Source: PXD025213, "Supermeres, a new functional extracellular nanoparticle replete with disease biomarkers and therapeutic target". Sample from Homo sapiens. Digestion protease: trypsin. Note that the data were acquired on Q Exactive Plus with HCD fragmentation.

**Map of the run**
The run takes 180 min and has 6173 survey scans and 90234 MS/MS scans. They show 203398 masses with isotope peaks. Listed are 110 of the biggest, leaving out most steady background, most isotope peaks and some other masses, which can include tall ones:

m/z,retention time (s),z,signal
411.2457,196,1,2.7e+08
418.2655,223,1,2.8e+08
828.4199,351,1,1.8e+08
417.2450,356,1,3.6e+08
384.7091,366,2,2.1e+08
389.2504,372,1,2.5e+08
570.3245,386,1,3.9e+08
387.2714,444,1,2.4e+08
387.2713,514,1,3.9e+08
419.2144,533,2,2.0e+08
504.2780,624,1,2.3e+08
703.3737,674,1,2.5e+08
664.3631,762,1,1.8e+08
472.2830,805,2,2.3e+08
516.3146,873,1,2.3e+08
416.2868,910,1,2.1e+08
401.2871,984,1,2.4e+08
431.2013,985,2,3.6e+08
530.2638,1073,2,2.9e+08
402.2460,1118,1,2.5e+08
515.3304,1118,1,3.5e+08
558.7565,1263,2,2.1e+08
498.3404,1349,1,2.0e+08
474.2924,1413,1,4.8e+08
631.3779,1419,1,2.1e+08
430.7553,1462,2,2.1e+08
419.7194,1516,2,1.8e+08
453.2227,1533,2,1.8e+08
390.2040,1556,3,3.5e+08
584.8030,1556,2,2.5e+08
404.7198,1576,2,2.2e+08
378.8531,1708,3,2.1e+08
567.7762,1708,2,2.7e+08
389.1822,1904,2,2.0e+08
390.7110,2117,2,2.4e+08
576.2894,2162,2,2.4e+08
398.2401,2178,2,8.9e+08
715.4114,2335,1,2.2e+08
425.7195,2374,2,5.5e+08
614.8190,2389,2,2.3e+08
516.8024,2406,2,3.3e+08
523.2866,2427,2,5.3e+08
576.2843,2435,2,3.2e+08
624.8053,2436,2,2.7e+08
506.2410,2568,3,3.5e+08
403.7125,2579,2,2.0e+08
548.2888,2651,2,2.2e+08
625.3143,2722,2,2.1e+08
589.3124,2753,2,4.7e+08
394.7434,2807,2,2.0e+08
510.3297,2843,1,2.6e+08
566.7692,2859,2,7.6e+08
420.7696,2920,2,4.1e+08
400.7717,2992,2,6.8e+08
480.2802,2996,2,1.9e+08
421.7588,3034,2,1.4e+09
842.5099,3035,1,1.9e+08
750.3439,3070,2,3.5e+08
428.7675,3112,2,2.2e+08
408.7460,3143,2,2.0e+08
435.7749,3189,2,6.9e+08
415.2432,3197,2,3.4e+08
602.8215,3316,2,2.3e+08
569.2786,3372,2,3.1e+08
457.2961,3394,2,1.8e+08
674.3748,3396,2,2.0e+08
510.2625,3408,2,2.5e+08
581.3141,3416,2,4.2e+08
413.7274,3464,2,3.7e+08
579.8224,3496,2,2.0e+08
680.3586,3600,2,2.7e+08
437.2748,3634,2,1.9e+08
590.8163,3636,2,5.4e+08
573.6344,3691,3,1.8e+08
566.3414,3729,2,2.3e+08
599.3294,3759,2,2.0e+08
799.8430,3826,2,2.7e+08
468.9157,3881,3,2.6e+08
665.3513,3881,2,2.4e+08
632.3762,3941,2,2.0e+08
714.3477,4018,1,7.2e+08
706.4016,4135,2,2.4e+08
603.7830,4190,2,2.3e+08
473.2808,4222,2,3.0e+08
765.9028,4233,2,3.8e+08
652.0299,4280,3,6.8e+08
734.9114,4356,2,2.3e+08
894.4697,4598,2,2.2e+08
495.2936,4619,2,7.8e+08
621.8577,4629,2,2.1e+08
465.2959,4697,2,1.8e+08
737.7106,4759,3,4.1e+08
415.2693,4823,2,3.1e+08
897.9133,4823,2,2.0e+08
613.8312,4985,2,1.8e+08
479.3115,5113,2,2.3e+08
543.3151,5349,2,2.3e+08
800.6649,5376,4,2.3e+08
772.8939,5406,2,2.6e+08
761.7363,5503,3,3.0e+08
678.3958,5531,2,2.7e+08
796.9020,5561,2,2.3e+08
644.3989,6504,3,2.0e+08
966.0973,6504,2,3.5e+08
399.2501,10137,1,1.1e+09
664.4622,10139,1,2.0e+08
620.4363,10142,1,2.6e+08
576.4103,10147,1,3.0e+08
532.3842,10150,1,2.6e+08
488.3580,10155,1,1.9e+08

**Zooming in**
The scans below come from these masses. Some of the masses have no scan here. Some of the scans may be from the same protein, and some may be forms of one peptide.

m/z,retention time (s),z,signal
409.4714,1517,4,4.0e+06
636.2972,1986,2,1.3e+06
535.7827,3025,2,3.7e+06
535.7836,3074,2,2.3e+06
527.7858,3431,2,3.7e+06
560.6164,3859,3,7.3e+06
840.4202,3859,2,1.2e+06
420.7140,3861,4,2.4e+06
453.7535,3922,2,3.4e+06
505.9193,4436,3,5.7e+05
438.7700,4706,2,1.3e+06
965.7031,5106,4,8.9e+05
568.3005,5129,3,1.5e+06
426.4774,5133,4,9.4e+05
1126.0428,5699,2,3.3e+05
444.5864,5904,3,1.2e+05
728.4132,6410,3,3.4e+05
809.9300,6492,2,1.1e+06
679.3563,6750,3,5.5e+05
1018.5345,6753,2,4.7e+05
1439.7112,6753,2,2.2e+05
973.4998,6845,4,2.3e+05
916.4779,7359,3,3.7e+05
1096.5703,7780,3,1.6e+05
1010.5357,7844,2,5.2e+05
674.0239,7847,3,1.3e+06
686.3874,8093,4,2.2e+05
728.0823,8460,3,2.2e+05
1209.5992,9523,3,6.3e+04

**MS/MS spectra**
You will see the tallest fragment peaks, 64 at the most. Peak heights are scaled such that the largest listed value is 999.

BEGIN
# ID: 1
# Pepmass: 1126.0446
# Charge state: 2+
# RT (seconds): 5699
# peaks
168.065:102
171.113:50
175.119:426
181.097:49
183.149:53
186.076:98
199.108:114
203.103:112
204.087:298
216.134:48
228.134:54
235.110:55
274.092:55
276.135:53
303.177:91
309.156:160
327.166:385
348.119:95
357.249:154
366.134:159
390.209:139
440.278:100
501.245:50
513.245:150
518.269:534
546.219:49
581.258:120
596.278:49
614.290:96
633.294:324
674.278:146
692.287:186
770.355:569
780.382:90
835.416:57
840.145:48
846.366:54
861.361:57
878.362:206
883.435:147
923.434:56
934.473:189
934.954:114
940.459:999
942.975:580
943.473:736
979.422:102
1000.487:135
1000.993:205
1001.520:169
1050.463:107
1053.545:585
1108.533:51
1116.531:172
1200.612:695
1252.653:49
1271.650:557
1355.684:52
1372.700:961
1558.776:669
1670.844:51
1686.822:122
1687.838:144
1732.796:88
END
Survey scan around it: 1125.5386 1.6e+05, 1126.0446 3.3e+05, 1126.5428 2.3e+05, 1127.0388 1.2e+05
Explained peaks: 175.119 y1, 303.177 y2, 390.209 y3, 518.269 y4, 633.294 y5, 770.355 y6, 883.435 y7, 940.459 y8, 1053.545 y9, 1200.612 y10, 1271.650 y11, 1372.700 y12, 1558.776 y13, 1686.822 y14, 942.975 y16(2+), 1000.487 y17(2+), 366.134 b3, 692.287 b6, 878.362 b7, 979.422 b8, 1050.463 b9, 1732.796 b15, 501.245 y4-NH3, 923.434 y8-NH3, 1355.684 y12-NH3, 835.416 y14-NH3(2+), 348.119 b3-H2O, 546.219 b5-H2O, 674.278 b6-H2O, 1116.531 p-H2O(2+), 171.113 internal-LG, 181.097 internal-PT-H2O, 199.108 internal-PT, 309.156 internal-PTQ-H2O, 327.166 internal-PTQ, 513.245 internal-PTQW, 614.290 internal-PTQWT, 943.473 y16(2+) iso1, 1000.993 y17(2+) iso1, 1687.838 y14 iso1
First choice: YSDPTQWTAFLGLHDQSQR picked at isotope +1
Match confidence: 0.99
Protein: Suppressor of tumorigenicity 14 protein (ST14, Q9Y5Y6)

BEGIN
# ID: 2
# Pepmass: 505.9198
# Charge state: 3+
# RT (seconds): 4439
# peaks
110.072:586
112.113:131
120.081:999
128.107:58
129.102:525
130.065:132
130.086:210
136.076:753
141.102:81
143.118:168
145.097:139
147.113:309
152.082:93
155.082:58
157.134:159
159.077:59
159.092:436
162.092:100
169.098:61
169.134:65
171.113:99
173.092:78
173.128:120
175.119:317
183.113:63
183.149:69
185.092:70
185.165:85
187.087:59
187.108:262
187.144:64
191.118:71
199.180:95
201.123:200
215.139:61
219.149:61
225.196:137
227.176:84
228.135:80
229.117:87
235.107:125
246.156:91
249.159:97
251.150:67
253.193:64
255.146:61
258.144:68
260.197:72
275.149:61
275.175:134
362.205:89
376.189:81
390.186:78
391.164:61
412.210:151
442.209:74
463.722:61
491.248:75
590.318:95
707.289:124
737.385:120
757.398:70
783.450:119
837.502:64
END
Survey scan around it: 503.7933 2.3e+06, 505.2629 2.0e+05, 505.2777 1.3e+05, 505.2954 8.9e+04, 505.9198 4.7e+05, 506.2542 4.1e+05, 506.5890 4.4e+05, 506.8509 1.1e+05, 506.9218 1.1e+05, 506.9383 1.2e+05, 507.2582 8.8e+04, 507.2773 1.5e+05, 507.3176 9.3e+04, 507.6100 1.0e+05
Explained peaks: 147.113 y1, 275.175 y2, 362.205 y3, 491.248 y4, 590.318 y5, 737.385 y6, 390.186 b5(2+), 463.722 b6(2+), 129.102 y1-H2O, 130.086 y1-NH3, 258.144 y2-NH3, 173.092 y3-NH3(2+), 275.149 b2-H2O, 412.210 b3-H2O, 152.082 a1, 201.123 internal-VE-CO, 229.117 internal-VE, 251.150 internal-LH, 376.189 internal-FVE, 110.072 Imm-H, 120.081 Imm-F, 136.076 Imm-Y, 159.092 Imm-W
First choice: (ac)-HLHYWFVESQK
Match confidence: 0.25
Protein: Lysosomal protective protein (CTSA, P10619), if the peptide is right

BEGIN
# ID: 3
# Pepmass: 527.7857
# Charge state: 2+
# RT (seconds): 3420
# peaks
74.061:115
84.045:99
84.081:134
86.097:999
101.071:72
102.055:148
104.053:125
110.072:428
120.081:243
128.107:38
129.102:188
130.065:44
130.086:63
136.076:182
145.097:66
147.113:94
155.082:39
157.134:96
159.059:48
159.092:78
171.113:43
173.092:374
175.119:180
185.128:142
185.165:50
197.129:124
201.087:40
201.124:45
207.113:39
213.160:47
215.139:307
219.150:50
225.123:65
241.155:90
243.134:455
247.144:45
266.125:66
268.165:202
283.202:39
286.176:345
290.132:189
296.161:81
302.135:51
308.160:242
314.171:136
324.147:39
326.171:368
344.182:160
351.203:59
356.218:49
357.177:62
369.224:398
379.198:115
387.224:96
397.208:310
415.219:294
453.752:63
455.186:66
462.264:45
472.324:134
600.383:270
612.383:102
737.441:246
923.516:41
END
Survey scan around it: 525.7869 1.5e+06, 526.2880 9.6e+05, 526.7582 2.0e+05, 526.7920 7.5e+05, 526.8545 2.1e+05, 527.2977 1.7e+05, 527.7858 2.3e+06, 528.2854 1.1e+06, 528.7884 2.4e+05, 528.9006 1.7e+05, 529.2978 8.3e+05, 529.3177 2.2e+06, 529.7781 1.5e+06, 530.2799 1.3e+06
Explained peaks: 175.119 y1, 472.324 y4, 600.383 y5, 737.441 y6, 369.224 y6(2+), 923.516 y7, 462.264 y7(2+), 455.186 b3, 453.752 y7-NH3(2+), 290.132 a2, 84.045 Imm-Q-NH3, 86.097 Imm-L/I, 101.071 Imm-Q, 104.053 Imm-M, 110.072 Imm-H, 159.092 Imm-W
First choice: MWHQALLR
Match confidence: 0.99
Protein: Lysosomal protective protein (CTSA, P10619)

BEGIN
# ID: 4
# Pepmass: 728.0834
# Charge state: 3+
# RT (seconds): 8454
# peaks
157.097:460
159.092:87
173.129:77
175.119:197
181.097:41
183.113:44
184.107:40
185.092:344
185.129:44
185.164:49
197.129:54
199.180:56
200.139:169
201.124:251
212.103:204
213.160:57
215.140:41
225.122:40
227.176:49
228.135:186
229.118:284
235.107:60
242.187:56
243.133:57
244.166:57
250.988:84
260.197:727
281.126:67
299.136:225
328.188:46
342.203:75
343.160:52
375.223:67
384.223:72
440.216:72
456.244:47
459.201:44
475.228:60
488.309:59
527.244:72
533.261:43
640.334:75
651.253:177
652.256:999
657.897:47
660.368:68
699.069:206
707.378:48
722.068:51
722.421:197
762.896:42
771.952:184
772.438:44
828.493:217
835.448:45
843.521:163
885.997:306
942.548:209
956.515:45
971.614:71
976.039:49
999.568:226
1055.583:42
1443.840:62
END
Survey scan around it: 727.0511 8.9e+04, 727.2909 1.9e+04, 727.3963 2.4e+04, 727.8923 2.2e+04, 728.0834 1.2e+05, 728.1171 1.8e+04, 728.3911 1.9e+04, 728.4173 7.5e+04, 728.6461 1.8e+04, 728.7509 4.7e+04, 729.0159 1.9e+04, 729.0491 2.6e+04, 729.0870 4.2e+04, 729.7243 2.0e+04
Explained peaks: 260.197 y2, 375.223 y3, 488.309 y4, 843.521 y7, 971.614 y8, 657.897 y11(2+), 1443.840 y12, 722.421 y12(2+), 771.952 y13(2+), 828.493 y14(2+), 885.997 y15(2+), 942.548 y16(2+), 999.568 y17(2+), 699.069 y18(3+), 185.092 b2, 299.136 b3, 527.244 b5, 640.334 b6, 242.187 y2-H2O, 281.126 b3-H2O, 157.097 a2, 722.068 p-H2O(3+), 184.107 internal-PN-CO, 185.164 internal-LV-CO, 199.180 internal-LI-CO, 200.139 internal-NL-CO, 201.124 internal-LD-CO, 212.103 internal-PN, 213.160 internal-LV, 215.140 internal-EI-CO, 225.122 internal-EI-H2O, 227.176 internal-LI, 228.135 internal-NL, 229.118 internal-LD, 243.133 internal-EI, 328.188 internal-DLV, 342.203 internal-LDL, 343.160 internal-NLD, 440.216 internal-PNLD, 456.244 internal-NLDL
First choice: SPNLDLVETEIKELILDIK
Match confidence: 0.99
Protein: Rab3 GTPase-activating protein non-catalytic subunit (RAB3GAP2, Q9H2M9)

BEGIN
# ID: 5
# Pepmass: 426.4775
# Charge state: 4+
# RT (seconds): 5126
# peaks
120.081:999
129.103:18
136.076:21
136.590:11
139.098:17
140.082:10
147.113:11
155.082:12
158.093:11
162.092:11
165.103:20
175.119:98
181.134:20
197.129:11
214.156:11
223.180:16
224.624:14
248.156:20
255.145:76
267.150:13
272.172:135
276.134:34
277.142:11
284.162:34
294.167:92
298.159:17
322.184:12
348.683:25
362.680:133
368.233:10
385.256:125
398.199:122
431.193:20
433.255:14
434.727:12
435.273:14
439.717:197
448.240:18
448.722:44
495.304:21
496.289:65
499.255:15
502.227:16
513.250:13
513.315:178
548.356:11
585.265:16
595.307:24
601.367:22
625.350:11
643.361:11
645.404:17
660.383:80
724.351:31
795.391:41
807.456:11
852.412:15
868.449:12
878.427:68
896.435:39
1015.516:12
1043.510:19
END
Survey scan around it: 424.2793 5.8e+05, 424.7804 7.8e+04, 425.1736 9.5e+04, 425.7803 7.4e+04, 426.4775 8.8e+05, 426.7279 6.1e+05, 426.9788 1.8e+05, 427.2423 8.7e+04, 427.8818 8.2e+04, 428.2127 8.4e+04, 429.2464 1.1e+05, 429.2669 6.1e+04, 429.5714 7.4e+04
Explained peaks: 175.119 y1, 272.172 y2, 136.590 y2(2+), 385.256 y3, 513.315 y4, 660.383 y5, 807.456 y6, 294.167 b2, 448.240 b4, 224.624 b4(2+), 595.307 b5, 298.159 b5(2+), 724.351 b6, 362.680 b6(2+), 795.391 b7, 398.199 b7(2+), 896.435 b8, 448.722 b8(2+), 1043.510 b9, 158.093 y1-NH3, 255.145 y2-NH3, 368.233 y3-NH3, 495.304 y4-H2O, 496.289 y4-NH3, 643.361 y5-NH3, 322.184 y5-NH3(2+), 277.142 b2-NH3, 878.427 b8-H2O, 439.717 b8-H2O(2+), 513.250 b9-H2O(2+), 1015.516 a9, 155.082 internal-PG, 276.134 internal-FQ, 431.193 internal-PGFE, 502.227 internal-PGFEA, 120.081 Imm-F
First choice: RHPGFEATFFQLPR
Match confidence: 0.99
Protein: Suppressor of tumorigenicity 14 protein (ST14, Q9Y5Y6)

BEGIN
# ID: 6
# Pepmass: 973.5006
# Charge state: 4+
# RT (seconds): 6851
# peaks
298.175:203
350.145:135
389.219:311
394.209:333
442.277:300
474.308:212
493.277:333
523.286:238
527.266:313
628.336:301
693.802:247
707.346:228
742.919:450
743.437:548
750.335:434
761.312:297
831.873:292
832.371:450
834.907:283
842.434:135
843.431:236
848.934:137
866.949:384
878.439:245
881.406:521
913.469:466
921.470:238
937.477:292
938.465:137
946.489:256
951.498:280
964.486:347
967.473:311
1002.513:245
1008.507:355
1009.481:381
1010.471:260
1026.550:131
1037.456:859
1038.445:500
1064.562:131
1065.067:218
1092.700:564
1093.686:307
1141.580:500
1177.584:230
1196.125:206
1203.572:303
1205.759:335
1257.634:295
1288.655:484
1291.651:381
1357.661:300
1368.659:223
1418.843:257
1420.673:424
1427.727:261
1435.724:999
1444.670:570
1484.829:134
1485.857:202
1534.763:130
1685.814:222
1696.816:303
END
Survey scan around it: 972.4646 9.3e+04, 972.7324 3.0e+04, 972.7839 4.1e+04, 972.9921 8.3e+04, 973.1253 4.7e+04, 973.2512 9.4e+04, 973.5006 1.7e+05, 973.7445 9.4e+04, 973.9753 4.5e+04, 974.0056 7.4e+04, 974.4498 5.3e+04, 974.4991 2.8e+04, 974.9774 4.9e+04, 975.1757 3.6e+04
Explained peaks: 1484.829 y12, 742.919 y12(2+), 1064.562 y18(2+), 951.498 y24(3+), 761.312 b7, 1037.456 b9, 693.802 b12(2+), 750.335 b13(2+), 831.873 b14(2+), 881.406 b15(2+), 1685.814 b29-NH3(2+), 832.371 b14(2+) iso1, 1065.067 y18(2+) iso1
First choice: TRDDSADYIPHDIYVIGTQEDPLSEKEWLEILK picked at isotope +2
Match confidence: 0.40
Other contenders: TRDDSADYIPHDIYVIGTQ(deam)EDPLSEKEWLEILK picked at isotope +1 (prob. 0.15)
The 1 Da shift has two readings: isotope or deamidation.
Protein: Phosphatidylinositol 3,4,5-trisphosphate 5-phosphatase 1 (INPP5D, Q92835), if the peptide is right

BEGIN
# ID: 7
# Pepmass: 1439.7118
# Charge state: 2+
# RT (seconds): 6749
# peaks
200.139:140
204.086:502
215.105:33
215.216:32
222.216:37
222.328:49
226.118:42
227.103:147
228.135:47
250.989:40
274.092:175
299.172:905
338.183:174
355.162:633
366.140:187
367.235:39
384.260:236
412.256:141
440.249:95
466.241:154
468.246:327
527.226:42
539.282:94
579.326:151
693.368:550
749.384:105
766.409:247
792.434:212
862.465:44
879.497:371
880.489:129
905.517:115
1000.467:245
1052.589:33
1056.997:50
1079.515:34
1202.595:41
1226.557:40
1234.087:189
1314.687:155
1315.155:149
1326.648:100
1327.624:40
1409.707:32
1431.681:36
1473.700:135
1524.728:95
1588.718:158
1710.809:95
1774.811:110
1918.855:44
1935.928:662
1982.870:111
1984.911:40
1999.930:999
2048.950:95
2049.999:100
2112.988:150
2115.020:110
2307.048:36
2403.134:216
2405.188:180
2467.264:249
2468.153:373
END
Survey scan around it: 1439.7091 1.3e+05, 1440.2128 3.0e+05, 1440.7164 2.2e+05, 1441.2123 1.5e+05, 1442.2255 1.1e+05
Explained peaks: 338.183 y2, 466.241 y3, 579.326 y4, 693.368 y5, 792.434 y6, 905.517 y7, 1052.589 y8, 1326.648 y10, 1473.700 y11, 1588.718 y12, 1774.811 y13, 1999.930 y15, 1000.467 y15(2+), 2112.988 y16, 1056.997 y16(2+), 1234.087 y19(2+), 299.172 b3, 412.256 b4, 766.409 b7, 879.497 b8, 1409.707 y11-CH4SO, 1524.728 y12-CH4SO, 1710.809 y13-CH4SO, 1935.928 y15-CH4SO, 1982.870 y15-NH3, 749.384 b7-NH3, 862.465 b8-NH3, 384.260 a4, 200.139 internal-LN-CO, 226.118 internal-PQ, 227.103 internal-PE, 228.135 internal-LN, 355.162 internal-PEQ, 468.246 internal-IPEQ, 527.226 internal-PQWD
First choice: ALNIPEQLPQWDM(ox)C(cam)NFLVNLQYR
Match confidence: 0.99
Protein: Lysosomal protective protein (CTSA, P10619)

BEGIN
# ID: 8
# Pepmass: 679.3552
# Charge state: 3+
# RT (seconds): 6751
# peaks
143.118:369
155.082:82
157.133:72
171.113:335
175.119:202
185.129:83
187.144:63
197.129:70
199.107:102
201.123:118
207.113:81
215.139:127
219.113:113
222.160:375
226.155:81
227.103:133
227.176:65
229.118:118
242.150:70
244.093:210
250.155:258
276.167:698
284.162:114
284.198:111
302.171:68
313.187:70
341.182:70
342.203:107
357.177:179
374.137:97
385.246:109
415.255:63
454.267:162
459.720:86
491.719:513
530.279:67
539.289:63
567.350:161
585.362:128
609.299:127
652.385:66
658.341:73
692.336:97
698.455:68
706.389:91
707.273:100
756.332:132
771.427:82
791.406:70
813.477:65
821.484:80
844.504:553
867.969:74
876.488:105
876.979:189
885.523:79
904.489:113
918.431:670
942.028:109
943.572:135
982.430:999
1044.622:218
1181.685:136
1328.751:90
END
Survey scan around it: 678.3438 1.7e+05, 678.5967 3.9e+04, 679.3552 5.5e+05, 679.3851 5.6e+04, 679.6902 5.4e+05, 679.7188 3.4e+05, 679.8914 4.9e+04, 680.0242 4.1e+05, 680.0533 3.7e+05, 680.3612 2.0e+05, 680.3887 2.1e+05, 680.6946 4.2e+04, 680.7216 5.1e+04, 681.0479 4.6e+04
Explained peaks: 175.119 y1, 276.167 y2, 609.299 y5, 756.332 y6, 982.430 y8, 491.719 y8(2+), 171.113 b2, 284.198 b3, 385.246 b4, 585.362 b6, 813.477 b8, 692.336 y6-CH4SO, 918.431 y8-CH4SO, 459.720 y8-CH4SO(2+), 454.267 b5-H2O, 567.350 b6-H2O, 143.118 a2, 284.162 internal-ITS-H2O, 302.171 internal-ITS, 342.203 internal-LLD, 357.177 internal-LDQ, 374.137 internal-PEM(ox), 415.255 internal-ITSL, 707.273 internal-PEM(ox)FAD
First choice: AVITSLLDQIPEM(ox)FADTR
Match confidence: 0.99
Protein: Protein transport protein Sec24C (SEC24C, P53992)

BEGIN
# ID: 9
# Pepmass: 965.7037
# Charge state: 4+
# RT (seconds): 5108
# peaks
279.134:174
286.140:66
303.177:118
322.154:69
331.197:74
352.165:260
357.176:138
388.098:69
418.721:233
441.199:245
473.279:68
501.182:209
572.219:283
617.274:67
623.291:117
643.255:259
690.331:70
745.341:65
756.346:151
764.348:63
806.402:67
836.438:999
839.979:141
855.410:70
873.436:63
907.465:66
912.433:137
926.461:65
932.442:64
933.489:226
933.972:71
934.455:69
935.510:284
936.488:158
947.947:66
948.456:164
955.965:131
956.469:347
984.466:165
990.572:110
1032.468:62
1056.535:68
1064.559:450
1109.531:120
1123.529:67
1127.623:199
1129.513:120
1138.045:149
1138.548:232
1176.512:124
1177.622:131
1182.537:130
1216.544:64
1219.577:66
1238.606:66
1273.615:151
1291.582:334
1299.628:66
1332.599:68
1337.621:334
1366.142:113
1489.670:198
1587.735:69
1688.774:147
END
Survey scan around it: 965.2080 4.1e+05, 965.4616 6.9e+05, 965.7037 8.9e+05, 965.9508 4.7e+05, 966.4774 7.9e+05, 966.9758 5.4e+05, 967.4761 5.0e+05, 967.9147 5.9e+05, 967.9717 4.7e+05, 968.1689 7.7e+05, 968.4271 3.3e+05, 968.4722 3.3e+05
Explained peaks: 836.438 y7, 418.721 y7(2+), 935.510 y8, 1064.559 y9, 1177.622 y10, 1138.045 y19(2+), 1219.577 y20(2+), 1129.513 b10, 1032.468 y17-NH3(2+), 357.176 internal-NIE, 690.331 internal-PNNQHV, 1138.548 y19(2+) iso1
First choice: AQGTFNSPYYPGHYPPNIDC(cam)TWNIEVPNNQHVK picked at isotope +2
Match confidence: 0.35
Other contenders: AQGTFN(deam)SPYYPGHYPPNIDC(cam)TWNIEVPNNQHVK picked at isotope +1 (prob. 0.15)
The 1 Da shift has two readings: isotope or deamidation.
Protein: Suppressor of tumorigenicity 14 protein (ST14, Q9Y5Y6), if the peptide is right

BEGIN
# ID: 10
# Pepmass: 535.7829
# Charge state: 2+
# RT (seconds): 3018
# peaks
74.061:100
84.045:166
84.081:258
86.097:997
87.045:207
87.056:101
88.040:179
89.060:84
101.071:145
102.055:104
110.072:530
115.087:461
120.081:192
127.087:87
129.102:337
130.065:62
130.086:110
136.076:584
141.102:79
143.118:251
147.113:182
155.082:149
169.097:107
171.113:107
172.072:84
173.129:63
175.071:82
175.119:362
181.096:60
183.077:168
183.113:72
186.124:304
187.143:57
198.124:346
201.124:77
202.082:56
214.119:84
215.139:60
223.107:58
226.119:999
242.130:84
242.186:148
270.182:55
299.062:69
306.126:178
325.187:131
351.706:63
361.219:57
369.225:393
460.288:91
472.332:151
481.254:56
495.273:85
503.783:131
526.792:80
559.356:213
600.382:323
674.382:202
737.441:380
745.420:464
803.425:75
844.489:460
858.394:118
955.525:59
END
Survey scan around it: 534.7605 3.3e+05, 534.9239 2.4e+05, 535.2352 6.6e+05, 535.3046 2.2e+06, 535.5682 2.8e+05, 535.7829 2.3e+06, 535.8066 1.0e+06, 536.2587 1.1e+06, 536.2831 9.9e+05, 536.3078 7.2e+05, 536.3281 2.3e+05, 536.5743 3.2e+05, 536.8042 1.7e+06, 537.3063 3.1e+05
Against scan 3, this peptide measures about 15.99 Da heavier. Shared peaks include that scan's y1, y5, y6 and y6(2+).
Explained peaks: 175.119 y1, 600.382 y5, 737.441 y6, 369.225 y6(2+), 306.126 a2, 503.783 p-CH4SO(2+), 84.045 Imm-Q-NH3, 86.097 Imm-L/I, 101.071 Imm-Q, 110.072 Imm-H
First choice: M(ox)WHQALLR
Match confidence: 0.99
Protein: Lysosomal protective protein (CTSA, P10619)

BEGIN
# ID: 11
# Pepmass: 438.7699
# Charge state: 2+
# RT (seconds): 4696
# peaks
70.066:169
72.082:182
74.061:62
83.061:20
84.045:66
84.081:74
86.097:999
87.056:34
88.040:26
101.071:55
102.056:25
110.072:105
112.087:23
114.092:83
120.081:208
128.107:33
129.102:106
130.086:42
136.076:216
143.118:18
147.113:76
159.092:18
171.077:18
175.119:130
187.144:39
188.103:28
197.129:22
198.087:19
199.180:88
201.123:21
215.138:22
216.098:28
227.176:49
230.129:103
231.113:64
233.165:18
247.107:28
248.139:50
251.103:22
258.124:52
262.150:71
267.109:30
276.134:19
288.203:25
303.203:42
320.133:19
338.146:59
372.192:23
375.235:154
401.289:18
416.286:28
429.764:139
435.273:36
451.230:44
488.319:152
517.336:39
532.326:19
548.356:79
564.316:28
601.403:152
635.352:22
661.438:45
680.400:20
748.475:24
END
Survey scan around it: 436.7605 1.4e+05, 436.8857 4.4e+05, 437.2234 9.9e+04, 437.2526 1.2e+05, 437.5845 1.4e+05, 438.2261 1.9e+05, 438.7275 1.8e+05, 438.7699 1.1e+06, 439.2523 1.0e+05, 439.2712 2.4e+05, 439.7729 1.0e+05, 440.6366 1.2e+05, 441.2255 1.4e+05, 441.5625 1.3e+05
Explained peaks: 175.119 y1, 262.150 y2, 375.235 y3, 488.319 y4, 601.403 y5, 748.475 y6, 276.134 b2, 258.124 b2-H2O, 372.192 b3-NH3, 101.071 a1, 248.139 a2, 429.764 p-H2O(2+), 199.180 internal-LL-CO, 201.123 internal-LS, 227.176 internal-LL, 84.045 Imm-Q-NH3, 86.097 Imm-L/I, 112.087 Imm-R-NH3, 120.081 Imm-F
First choice: QFLLLSR
Match confidence: 0.99
Protein: E3 ubiquitin-protein ligase HECTD3 (HECTD3, Q5T447)

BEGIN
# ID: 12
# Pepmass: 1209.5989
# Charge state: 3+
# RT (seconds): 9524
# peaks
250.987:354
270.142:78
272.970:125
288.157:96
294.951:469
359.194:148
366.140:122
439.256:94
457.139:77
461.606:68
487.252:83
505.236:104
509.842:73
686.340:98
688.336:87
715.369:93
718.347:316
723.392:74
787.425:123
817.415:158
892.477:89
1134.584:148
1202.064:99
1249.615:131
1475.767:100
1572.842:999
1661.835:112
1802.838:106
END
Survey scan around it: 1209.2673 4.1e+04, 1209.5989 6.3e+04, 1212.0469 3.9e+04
Explained peaks: 505.236 y4, 718.347 y6, 817.415 y7, 1134.584 y10, 1249.615 y11, 1475.767 y13, 1572.842 y14, 288.157 b3, 359.194 b4, 487.252 b5, 270.142 b3-H2O, 439.256 internal-PLLD
First choice: SSLAQPQMM(ox)VVSDVADMFVPLLDGFLVNVNESR picked at isotope +2
Match confidence: 0.30
Other contenders: SSLAQPQM(ox)MVVSDVADMFVPLLDGFLVNVNESR picked at isotope +2 (prob. 0.30); SSLAQPQMMVVSDVADM(ox)FVPLLDGFLVNVNESR picked at isotope +2 (prob. 0.25); SSLAQPQ(deam)M(ox)MVVSDVADMFVPLLDGFLVNVNESR picked at isotope +1 (prob. 0.05)
Protein: Protein transport protein Sec24C (SEC24C, P53992)

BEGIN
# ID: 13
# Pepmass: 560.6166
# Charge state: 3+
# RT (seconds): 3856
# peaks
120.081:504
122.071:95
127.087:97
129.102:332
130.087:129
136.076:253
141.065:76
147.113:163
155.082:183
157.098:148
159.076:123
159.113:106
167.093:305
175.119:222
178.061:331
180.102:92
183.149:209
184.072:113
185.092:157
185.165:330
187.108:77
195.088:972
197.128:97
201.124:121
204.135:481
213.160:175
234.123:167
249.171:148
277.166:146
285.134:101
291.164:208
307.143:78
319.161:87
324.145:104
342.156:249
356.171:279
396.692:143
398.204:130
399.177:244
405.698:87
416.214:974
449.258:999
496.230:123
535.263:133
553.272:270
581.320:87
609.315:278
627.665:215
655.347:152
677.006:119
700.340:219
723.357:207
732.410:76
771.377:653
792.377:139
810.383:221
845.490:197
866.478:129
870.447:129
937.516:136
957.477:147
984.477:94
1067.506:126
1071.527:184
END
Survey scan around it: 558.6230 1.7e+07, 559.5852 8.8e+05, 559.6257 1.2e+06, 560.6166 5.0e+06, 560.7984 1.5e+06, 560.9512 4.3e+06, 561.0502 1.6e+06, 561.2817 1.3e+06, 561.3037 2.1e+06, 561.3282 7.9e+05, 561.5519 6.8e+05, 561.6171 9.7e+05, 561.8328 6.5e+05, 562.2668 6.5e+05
Explained peaks: 147.113 y1, 204.135 y2, 319.161 y3, 416.214 y4, 553.272 y5, 700.340 y6, 771.377 y7, 870.447 y8, 957.477 y9, 1071.527 y10, 195.088 b2, 342.156 b3, 399.177 b4, 496.230 b5, 609.315 b6, 723.357 b7, 810.383 b8, 405.698 b8(2+), 129.102 y1-H2O, 130.087 y1-NH3, 187.108 y2-NH3, 398.204 y4-H2O, 535.263 y5-H2O, 324.145 b3-H2O, 792.377 b8-H2O, 396.692 b8-H2O(2+), 167.093 a2, 581.320 a6, 127.087 internal-GP-CO, 155.082 internal-GP, 285.134 internal-HF, 356.171 internal-AFH, 120.081 Imm-F
First choice: GHFGPINSVAFHPDGK
Match confidence: 0.99
Protein: Eukaryotic translation initiation factor 3 subunit I (EIF3I, Q13347)

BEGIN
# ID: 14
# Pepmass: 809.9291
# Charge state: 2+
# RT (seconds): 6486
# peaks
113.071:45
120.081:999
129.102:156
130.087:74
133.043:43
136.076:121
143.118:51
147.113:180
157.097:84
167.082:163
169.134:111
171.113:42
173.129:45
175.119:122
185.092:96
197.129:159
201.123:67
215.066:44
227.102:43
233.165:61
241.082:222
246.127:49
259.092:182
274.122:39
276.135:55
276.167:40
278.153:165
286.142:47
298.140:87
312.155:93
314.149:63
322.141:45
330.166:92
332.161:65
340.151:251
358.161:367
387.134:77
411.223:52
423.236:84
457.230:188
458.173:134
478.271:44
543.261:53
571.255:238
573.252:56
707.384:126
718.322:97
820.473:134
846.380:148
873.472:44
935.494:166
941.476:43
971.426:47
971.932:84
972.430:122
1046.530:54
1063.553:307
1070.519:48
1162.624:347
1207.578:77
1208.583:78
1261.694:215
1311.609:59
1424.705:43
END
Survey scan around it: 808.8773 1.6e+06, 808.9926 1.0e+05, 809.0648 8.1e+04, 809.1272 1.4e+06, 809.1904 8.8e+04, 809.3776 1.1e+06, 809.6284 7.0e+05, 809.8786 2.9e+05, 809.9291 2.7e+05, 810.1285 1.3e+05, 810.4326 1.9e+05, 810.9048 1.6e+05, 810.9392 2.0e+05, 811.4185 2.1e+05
Explained peaks: 175.119 y1, 276.167 y2, 423.236 y3, 707.384 y6, 820.473 y7, 935.494 y8, 1063.553 y9, 1162.624 y10, 1261.694 y11, 259.092 b2, 358.161 b3, 457.230 b4, 1046.530 y9-NH3, 241.082 b2-H2O, 340.151 b3-H2O, 330.166 a3, 143.118 internal-LG-CO, 171.113 internal-LG, 173.129 internal-TV-CO, 201.123 internal-TV, 286.142 internal-DLG, 120.081 Imm-F
First choice: (ac)-DTVVVQDLGNIFTR
Match confidence: 0.85
Protein: Lysosomal protective protein (CTSA, P10619)

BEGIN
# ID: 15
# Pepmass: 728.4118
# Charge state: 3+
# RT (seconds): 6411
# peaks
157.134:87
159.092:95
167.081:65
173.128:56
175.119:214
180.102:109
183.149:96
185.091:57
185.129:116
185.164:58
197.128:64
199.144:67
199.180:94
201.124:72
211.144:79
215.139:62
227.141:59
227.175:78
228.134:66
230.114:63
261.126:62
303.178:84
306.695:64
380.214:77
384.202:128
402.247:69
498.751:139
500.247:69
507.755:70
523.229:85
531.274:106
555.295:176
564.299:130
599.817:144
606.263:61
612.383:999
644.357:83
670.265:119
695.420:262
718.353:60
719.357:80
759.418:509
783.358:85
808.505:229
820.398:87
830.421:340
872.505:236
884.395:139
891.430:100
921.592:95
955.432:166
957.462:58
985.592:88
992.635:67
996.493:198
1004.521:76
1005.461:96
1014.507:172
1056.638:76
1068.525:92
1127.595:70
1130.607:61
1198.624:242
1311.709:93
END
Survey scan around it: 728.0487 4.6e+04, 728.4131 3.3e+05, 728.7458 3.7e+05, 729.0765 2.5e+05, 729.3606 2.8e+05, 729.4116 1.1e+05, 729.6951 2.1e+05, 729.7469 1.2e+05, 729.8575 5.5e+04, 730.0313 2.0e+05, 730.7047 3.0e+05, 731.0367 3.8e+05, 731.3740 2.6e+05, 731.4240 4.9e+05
Explained peaks: 175.119 y1, 303.178 y2, 402.247 y3, 612.383 y5, 306.695 y5(2+), 759.418 y6, 380.214 y6(2+), 872.505 y7, 985.592 y8, 1056.638 y9, 384.202 b3, 531.274 b4, 644.357 b5, 830.421 b7, 1014.507 b9, 507.755 b9(2+), 1127.595 b10, 564.299 b10(2+), 1198.624 b11, 599.817 b11(2+), 1311.709 b12, 695.420 y6-CH4SO, 808.505 y7-CH4SO, 921.592 y8-CH4SO, 996.493 b9-H2O, 498.751 b9-H2O(2+), 555.295 b10-H2O(2+), 157.134 internal-LA-CO, 167.081 internal-PS-H2O, 173.128 internal-SL-CO, 183.149 internal-PI-CO, 185.091 internal-PS, 185.129 internal-LA, 199.180 internal-LI-CO, 201.124 internal-SL, 211.144 internal-PI, 227.175 internal-LI, 228.134 internal-VQ, 261.126 internal-IM(ox)
First choice: FVHFIDAPSLALIM(ox)PIVQR
Match confidence: 0.99
Protein: Stalled ribosome sensor GCN1 (GCN1, Q92616)

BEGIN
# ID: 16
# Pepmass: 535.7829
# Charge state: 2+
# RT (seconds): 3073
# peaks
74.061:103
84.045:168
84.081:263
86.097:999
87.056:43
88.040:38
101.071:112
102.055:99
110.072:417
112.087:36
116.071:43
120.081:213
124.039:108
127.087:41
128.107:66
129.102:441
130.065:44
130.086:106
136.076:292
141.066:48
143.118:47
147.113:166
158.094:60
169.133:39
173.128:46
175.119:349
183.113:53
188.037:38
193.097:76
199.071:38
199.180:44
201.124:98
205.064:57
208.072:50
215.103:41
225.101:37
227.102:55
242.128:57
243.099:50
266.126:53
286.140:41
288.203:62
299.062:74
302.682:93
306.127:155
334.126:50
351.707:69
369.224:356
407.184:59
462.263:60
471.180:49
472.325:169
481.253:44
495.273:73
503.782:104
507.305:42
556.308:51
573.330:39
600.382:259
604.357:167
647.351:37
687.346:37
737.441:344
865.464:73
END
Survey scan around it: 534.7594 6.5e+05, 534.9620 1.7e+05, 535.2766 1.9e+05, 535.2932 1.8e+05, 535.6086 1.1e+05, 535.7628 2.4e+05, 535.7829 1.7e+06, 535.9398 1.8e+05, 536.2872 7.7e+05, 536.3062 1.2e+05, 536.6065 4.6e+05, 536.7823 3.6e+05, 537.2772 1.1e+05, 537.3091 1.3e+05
Same precursor as scan 10. The peaks in common include that scan's y1, y5, y6 and y6(2+).
Explained peaks: 175.119 y1, 288.203 y2, 472.325 y4, 600.382 y5, 737.441 y6, 369.224 y6(2+), 462.263 y7(2+), 334.126 b2, 471.180 b3, 158.094 y1-NH3, 407.184 b3-CH4SO, 306.127 a2, 503.782 p-CH4SO(2+), 266.126 internal-HQ, 84.045 Imm-Q-NH3, 86.097 Imm-L/I, 101.071 Imm-Q, 110.072 Imm-H, 112.087 Imm-R-NH3
First choice: M(ox)WHQALLR
Match confidence: 0.99
Protein: Lysosomal protective protein (CTSA, P10619)

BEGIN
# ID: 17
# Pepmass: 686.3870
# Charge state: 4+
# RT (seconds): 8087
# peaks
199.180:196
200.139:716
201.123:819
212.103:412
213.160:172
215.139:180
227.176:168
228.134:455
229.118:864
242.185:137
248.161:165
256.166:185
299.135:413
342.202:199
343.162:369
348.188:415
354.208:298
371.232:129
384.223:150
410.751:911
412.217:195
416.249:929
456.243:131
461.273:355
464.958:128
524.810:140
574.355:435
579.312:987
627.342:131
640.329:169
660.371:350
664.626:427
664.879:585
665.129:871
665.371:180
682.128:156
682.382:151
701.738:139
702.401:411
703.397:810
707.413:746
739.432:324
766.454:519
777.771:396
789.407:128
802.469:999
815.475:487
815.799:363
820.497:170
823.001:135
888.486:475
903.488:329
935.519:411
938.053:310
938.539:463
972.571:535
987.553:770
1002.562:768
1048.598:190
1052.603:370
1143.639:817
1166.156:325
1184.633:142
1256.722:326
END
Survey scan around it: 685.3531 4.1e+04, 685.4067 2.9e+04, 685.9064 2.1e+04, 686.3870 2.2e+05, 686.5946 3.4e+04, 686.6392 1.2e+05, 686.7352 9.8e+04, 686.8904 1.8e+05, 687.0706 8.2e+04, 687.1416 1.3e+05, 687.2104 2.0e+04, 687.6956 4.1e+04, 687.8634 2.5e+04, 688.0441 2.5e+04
Relative to scan 4, the neutral mass is about 560.29 Da heavier. Recurring here: that scan's b3 and b6. Shifted by that mass, divided by the ion's charge: scan 4's y2 to 820.497 (y7 here), y3 to 935.519 (y8 here), y4 to 1048.598 (y9 here), y11(2+) to 938.053 (y16(2+) here), y12(2+) to 1002.562 (y17(2+) here).
Explained peaks: 248.161 y2, 416.249 y4, 579.312 y5, 707.413 y6, 354.208 y6(2+), 820.497 y7, 410.751 y7(2+), 935.519 y8, 1048.598 y9, 524.810 y9(2+), 702.401 y12(2+), 766.454 y13(2+), 823.001 y14(2+), 938.053 y16(2+), 1002.562 y17(2+), 701.738 y18(3+), 739.432 y19(3+), 1166.156 y20(2+), 777.771 y20(3+), 815.475 y21(3+), 664.626 y23(4+), 299.135 b3, 412.217 b4, 640.329 b6, 802.469 y7-H2O, 384.223 a4, 682.128 p-NH3(4+), 199.180 internal-LI-CO, 200.139 internal-NL-CO, 201.123 internal-LD-CO, 212.103 internal-PN, 213.160 internal-LV, 227.176 internal-LI, 228.134 internal-NL, 229.118 internal-LD, 242.185 internal-IK, 342.202 internal-LDL, 343.162 internal-NLD, 371.232 internal-EIK, 456.243 internal-NLDL, 664.879 y23(4+) iso1, 665.129 y23(4+) iso2, 682.382 p-NH3(4+) iso1
First choice: SPNLDLVETEIKELILDIKYPATK
Match confidence: 0.99
Protein: Rab3 GTPase-activating protein non-catalytic subunit (RAB3GAP2, Q9H2M9)

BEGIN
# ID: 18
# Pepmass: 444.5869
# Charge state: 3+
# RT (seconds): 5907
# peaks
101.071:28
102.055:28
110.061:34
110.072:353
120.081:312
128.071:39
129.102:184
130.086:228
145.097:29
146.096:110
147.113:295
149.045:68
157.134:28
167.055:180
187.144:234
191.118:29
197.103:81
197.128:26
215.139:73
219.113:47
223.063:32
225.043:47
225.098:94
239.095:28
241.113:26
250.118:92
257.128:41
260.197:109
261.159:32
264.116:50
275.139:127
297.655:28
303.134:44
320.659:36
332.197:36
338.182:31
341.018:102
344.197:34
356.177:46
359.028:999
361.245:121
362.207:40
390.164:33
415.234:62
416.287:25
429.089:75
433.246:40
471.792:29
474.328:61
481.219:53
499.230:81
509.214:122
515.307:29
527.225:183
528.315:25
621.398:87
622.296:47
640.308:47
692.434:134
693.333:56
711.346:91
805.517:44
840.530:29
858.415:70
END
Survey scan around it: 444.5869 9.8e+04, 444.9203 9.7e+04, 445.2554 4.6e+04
Explained peaks: 147.113 y1, 260.197 y2, 361.245 y3, 474.328 y4, 621.398 y5, 692.434 y6, 805.517 y7, 471.792 y8(2+), 515.307 y9(2+), 303.134 b2, 390.164 b3, 527.225 b4, 264.116 b4(2+), 640.308 b5, 320.659 b5(2+), 711.346 b6, 356.177 b6(2+), 858.415 b7, 129.102 y1-H2O, 130.086 y1-NH3, 509.214 b4-H2O, 622.296 b5-H2O, 693.333 b6-H2O, 128.071 a1, 275.139 a2, 499.230 a4, 187.144 internal-LT-CO, 191.118 internal-AF-CO, 197.103 internal-SH-CO, 197.128 internal-LT-H2O, 215.139 internal-LT, 219.113 internal-AF, 225.098 internal-SH, 261.159 internal-FL, 332.197 internal-IAF, 338.182 internal-SHI, 344.197 internal-FLT-H2O, 362.207 internal-FLT, 433.246 internal-AFLT, 102.055 Imm-E, 110.072 Imm-H, 120.081 Imm-F
First choice: (+26)-EFSHIAFLTIK
Match confidence: 0.85
Protein: Lysosomal protective protein (CTSA, P10619)

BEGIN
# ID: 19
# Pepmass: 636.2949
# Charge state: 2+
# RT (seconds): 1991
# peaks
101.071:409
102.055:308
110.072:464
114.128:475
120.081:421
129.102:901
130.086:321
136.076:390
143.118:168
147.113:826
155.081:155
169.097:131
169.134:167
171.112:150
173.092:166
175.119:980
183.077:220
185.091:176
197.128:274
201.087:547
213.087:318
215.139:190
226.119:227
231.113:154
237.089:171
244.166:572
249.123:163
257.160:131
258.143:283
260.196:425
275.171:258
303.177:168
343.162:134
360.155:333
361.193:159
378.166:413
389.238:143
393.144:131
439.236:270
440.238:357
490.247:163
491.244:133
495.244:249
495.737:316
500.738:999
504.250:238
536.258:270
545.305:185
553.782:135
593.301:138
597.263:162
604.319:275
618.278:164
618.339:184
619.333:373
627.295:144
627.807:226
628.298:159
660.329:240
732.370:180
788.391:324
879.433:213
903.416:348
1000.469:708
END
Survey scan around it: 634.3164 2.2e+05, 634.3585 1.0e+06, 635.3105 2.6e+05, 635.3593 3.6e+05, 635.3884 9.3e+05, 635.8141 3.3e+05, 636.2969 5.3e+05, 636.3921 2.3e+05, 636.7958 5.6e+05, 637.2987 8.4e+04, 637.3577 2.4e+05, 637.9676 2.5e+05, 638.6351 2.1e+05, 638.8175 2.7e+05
Explained peaks: 175.119 y1, 303.177 y2, 545.305 y4, 660.329 y5, 788.391 y6, 903.416 y7, 1000.469 y8, 500.738 y8(2+), 536.258 y9(2+), 201.087 b2, 183.077 b2-H2O, 102.055 a1, 173.092 a2, 627.295 p-H2O(2+), 101.071 Imm-Q
First choice: EAAPDQDEIQR
Match confidence: 0.99
Protein: Lysosomal protective protein (CTSA, P10619)

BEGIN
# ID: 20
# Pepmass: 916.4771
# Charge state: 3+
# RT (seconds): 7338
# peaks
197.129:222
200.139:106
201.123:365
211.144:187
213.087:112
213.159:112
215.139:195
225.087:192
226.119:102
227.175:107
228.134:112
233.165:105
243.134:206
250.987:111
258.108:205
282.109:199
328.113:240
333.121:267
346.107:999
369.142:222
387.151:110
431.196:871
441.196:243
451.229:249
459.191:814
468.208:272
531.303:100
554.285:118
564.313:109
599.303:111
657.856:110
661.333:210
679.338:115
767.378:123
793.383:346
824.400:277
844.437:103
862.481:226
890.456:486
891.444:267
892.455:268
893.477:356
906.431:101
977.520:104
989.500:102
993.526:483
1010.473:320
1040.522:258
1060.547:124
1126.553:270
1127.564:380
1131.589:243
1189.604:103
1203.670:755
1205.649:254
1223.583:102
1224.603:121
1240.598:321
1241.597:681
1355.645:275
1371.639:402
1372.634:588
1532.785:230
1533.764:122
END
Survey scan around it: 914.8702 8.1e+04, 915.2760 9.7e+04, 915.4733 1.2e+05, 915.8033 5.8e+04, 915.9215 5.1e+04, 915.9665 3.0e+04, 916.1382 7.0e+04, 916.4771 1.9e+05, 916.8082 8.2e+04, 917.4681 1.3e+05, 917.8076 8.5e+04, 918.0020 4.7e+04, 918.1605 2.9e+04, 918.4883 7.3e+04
Explained peaks: 661.333 y6, 824.400 y7, 1010.473 y8, 1223.583 y10, 1532.785 y13, 213.087 b2, 328.113 b3, 441.196 b4, 554.285 b5, 599.303 b11-H2O(2+)
First choice: (+26)-EGDLLFTVAKDPIVNVWYSVNGER
Match confidence: 0.40
Protein: Eukaryotic translation initiation factor 3 subunit I (EIF3I, Q13347), if the peptide is right

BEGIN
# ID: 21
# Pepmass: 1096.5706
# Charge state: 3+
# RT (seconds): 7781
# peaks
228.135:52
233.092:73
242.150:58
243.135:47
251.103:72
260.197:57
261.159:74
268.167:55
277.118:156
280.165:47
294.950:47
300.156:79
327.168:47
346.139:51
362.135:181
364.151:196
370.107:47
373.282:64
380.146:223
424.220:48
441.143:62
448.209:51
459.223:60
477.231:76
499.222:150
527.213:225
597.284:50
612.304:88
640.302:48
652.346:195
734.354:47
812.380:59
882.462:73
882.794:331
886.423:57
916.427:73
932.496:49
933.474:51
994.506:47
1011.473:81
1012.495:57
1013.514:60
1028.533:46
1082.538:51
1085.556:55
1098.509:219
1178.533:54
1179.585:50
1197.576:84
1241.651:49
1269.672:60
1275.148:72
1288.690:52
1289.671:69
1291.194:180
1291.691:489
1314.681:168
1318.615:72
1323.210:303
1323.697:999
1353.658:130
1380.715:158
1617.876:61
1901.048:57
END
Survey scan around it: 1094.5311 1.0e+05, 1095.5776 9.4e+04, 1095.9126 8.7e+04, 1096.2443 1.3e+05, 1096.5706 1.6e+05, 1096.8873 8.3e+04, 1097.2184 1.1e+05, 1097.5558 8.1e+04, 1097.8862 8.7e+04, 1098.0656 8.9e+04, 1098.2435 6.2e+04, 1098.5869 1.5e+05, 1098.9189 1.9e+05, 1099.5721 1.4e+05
Explained peaks: 260.197 y2, 373.282 y3, 932.496 y8, 1288.690 y11, 1617.876 y14, 1901.048 y17, 1275.148 y23(2+), 1323.697 y24(2+), 251.103 b2, 380.146 b3, 527.213 b4, 640.302 b5, 1291.691 y24-CH4SO(2+), 1314.681 y24-H2O(2+), 233.092 b2-H2O, 362.135 b3-H2O, 499.222 a4, 612.304 a5, 346.139 internal-SEF-H2O, 364.151 internal-SEF, 477.231 internal-SEFL
First choice: YSEFLPSM(ox)QSAQGLITQ(deam)VDKLSEDIDLLK picked at isotope +2
Match confidence: 0.80
Protein: Centromere/kinetochore protein zw10 homolog (ZW10, O43264), if the peptide is right

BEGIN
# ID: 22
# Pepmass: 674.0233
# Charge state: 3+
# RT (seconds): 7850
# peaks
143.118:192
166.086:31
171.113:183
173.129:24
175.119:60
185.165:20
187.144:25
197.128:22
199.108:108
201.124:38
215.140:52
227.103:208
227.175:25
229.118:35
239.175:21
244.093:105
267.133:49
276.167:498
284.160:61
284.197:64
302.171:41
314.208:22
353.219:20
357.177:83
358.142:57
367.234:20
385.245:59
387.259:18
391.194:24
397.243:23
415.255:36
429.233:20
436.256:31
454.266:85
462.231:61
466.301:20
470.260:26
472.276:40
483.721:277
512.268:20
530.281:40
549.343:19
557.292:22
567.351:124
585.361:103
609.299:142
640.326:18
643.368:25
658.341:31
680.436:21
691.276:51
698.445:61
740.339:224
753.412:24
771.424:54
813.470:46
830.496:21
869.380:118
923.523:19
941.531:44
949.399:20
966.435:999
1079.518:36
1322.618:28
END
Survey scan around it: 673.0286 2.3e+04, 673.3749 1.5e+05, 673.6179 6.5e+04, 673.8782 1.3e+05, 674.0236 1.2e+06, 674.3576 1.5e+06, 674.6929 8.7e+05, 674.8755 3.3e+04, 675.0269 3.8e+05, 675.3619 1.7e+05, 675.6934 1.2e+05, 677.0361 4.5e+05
Against scan 8, this peptide measures about 16.00 Da lighter. The peaks in common include scan 8's b2, b3, b4, b6, b8, y1, y2 and y5. Shifted by that mass, divided by the ion's charge: scan 8's y6 to 740.339, y8 to 966.435, y8(2+) to 483.721.
Explained peaks: 175.119 y1, 276.167 y2, 391.194 y3, 462.231 y4, 609.299 y5, 740.339 y6, 869.380 y7, 966.435 y8, 483.721 y8(2+), 1079.518 y9, 171.113 b2, 284.197 b3, 385.245 b4, 472.276 b5, 585.361 b6, 698.445 b7, 813.470 b8, 941.531 b9, 367.234 b4-H2O, 454.266 b5-H2O, 567.351 b6-H2O, 680.436 b7-H2O, 923.523 b9-H2O, 143.118 a2, 173.129 internal-SL-CO, 187.144 internal-IT-CO, 197.128 internal-IT-H2O, 199.108 internal-PE-CO, 201.124 internal-SL, 215.140 internal-IT, 227.103 internal-PE, 227.175 internal-LL, 229.118 internal-LD, 244.093 internal-DQ, 284.160 internal-ITS-H2O, 302.171 internal-ITS, 314.208 internal-VIT, 357.177 internal-LDQ, 358.142 internal-PEM, 415.255 internal-ITSL, 429.233 internal-SLLD, 470.260 internal-LLDQ, 691.276 internal-PEMFAD
First choice: AVITSLLDQIPEMFADTR
Match confidence: 0.99
Protein: Protein transport protein Sec24C (SEC24C, P53992)

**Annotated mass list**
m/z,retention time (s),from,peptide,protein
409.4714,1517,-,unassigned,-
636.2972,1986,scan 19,EAAPDQDEIQR,CTSA
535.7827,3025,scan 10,M(ox)WHQALLR,CTSA
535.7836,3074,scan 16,M(ox)WHQALLR,CTSA
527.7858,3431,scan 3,MWHQALLR,CTSA
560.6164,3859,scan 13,GHFGPINSVAFHPDGK,EIF3I
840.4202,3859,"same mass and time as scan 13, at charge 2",GHFGPINSVAFHPDGK,EIF3I
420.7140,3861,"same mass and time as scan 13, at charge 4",GHFGPINSVAFHPDGK,EIF3I
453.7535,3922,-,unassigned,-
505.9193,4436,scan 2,(ac)-HLHYWFVESQK (only a guess),"CTSA, if the peptide is right"
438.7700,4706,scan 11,QFLLLSR,HECTD3
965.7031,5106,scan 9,AQGTFNSPYYPGHYPPNIDC(cam)TWNIEVPNNQHVK picked at isotope +2 (only a guess),"ST14, if the peptide is right"
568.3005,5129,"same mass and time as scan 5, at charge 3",RHPGFEATFFQLPR,ST14
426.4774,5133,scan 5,RHPGFEATFFQLPR,ST14
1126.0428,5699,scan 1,YSDPTQWTAFLGLHDQSQR picked at isotope +1,ST14
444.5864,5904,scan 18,(+26)-EFSHIAFLTIK,CTSA
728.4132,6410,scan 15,FVHFIDAPSLALIM(ox)PIVQR,GCN1
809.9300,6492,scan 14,(ac)-DTVVVQDLGNIFTR,CTSA
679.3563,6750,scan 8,AVITSLLDQIPEM(ox)FADTR,SEC24C
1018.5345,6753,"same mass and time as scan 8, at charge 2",AVITSLLDQIPEM(ox)FADTR,SEC24C
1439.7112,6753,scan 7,ALNIPEQLPQWDM(ox)C(cam)NFLVNLQYR,CTSA
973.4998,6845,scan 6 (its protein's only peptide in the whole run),TRDDSADYIPHDIYVIGTQEDPLSEKEWLEILK picked at isotope +2 (only a guess),"INPP5D, if the peptide is right (rests on one peptide)"
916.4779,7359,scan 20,(+26)-EGDLLFTVAKDPIVNVWYSVNGER (only a guess),"EIF3I, if the peptide is right"
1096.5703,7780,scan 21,YSEFLPSM(ox)QSAQGLITQ(deam)VDKLSEDIDLLK picked at isotope +2 (uncertain),"ZW10, if the peptide is right"
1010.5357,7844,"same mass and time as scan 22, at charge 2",AVITSLLDQIPEMFADTR,SEC24C
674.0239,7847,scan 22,AVITSLLDQIPEMFADTR,SEC24C
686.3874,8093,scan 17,SPNLDLVETEIKELILDIKYPATK,RAB3GAP2
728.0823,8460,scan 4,SPNLDLVETEIKELILDIK,RAB3GAP2
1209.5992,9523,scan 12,SSLAQPQMM(ox)VVSDVADMFVPLLDGFLVNVNESR picked at isotope +2 (modification uncertain),SEC24C

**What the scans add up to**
- Scans 1 and 5: 2 peptides of Suppressor of tumorigenicity 14 protein (ST14, Q9Y5Y6). These scans cover residues 323-336 and 666-684 of its 855 residues. Scan 9 may belong here too.
- Scans 3, 7, 10, 14, 16, 18 and 19: 5 peptides of Lysosomal protective protein (CTSA, P10619). These scans cover residues 27-37, 294-307, 313-320, 349-371 and 443-453 of its 480 residues. Scan 2 may belong here too.
- Scans 4 and 17: 2 peptides of Rab3 GTPase-activating protein non-catalytic subunit (RAB3GAP2, Q9H2M9). These scans cover residues 568-591 of its 1393 residues.
- Scans 8, 12 and 22: 2 peptides of Protein transport protein Sec24C (SEC24C, P53992). These scans cover residues 563-613 of its 1094 residues.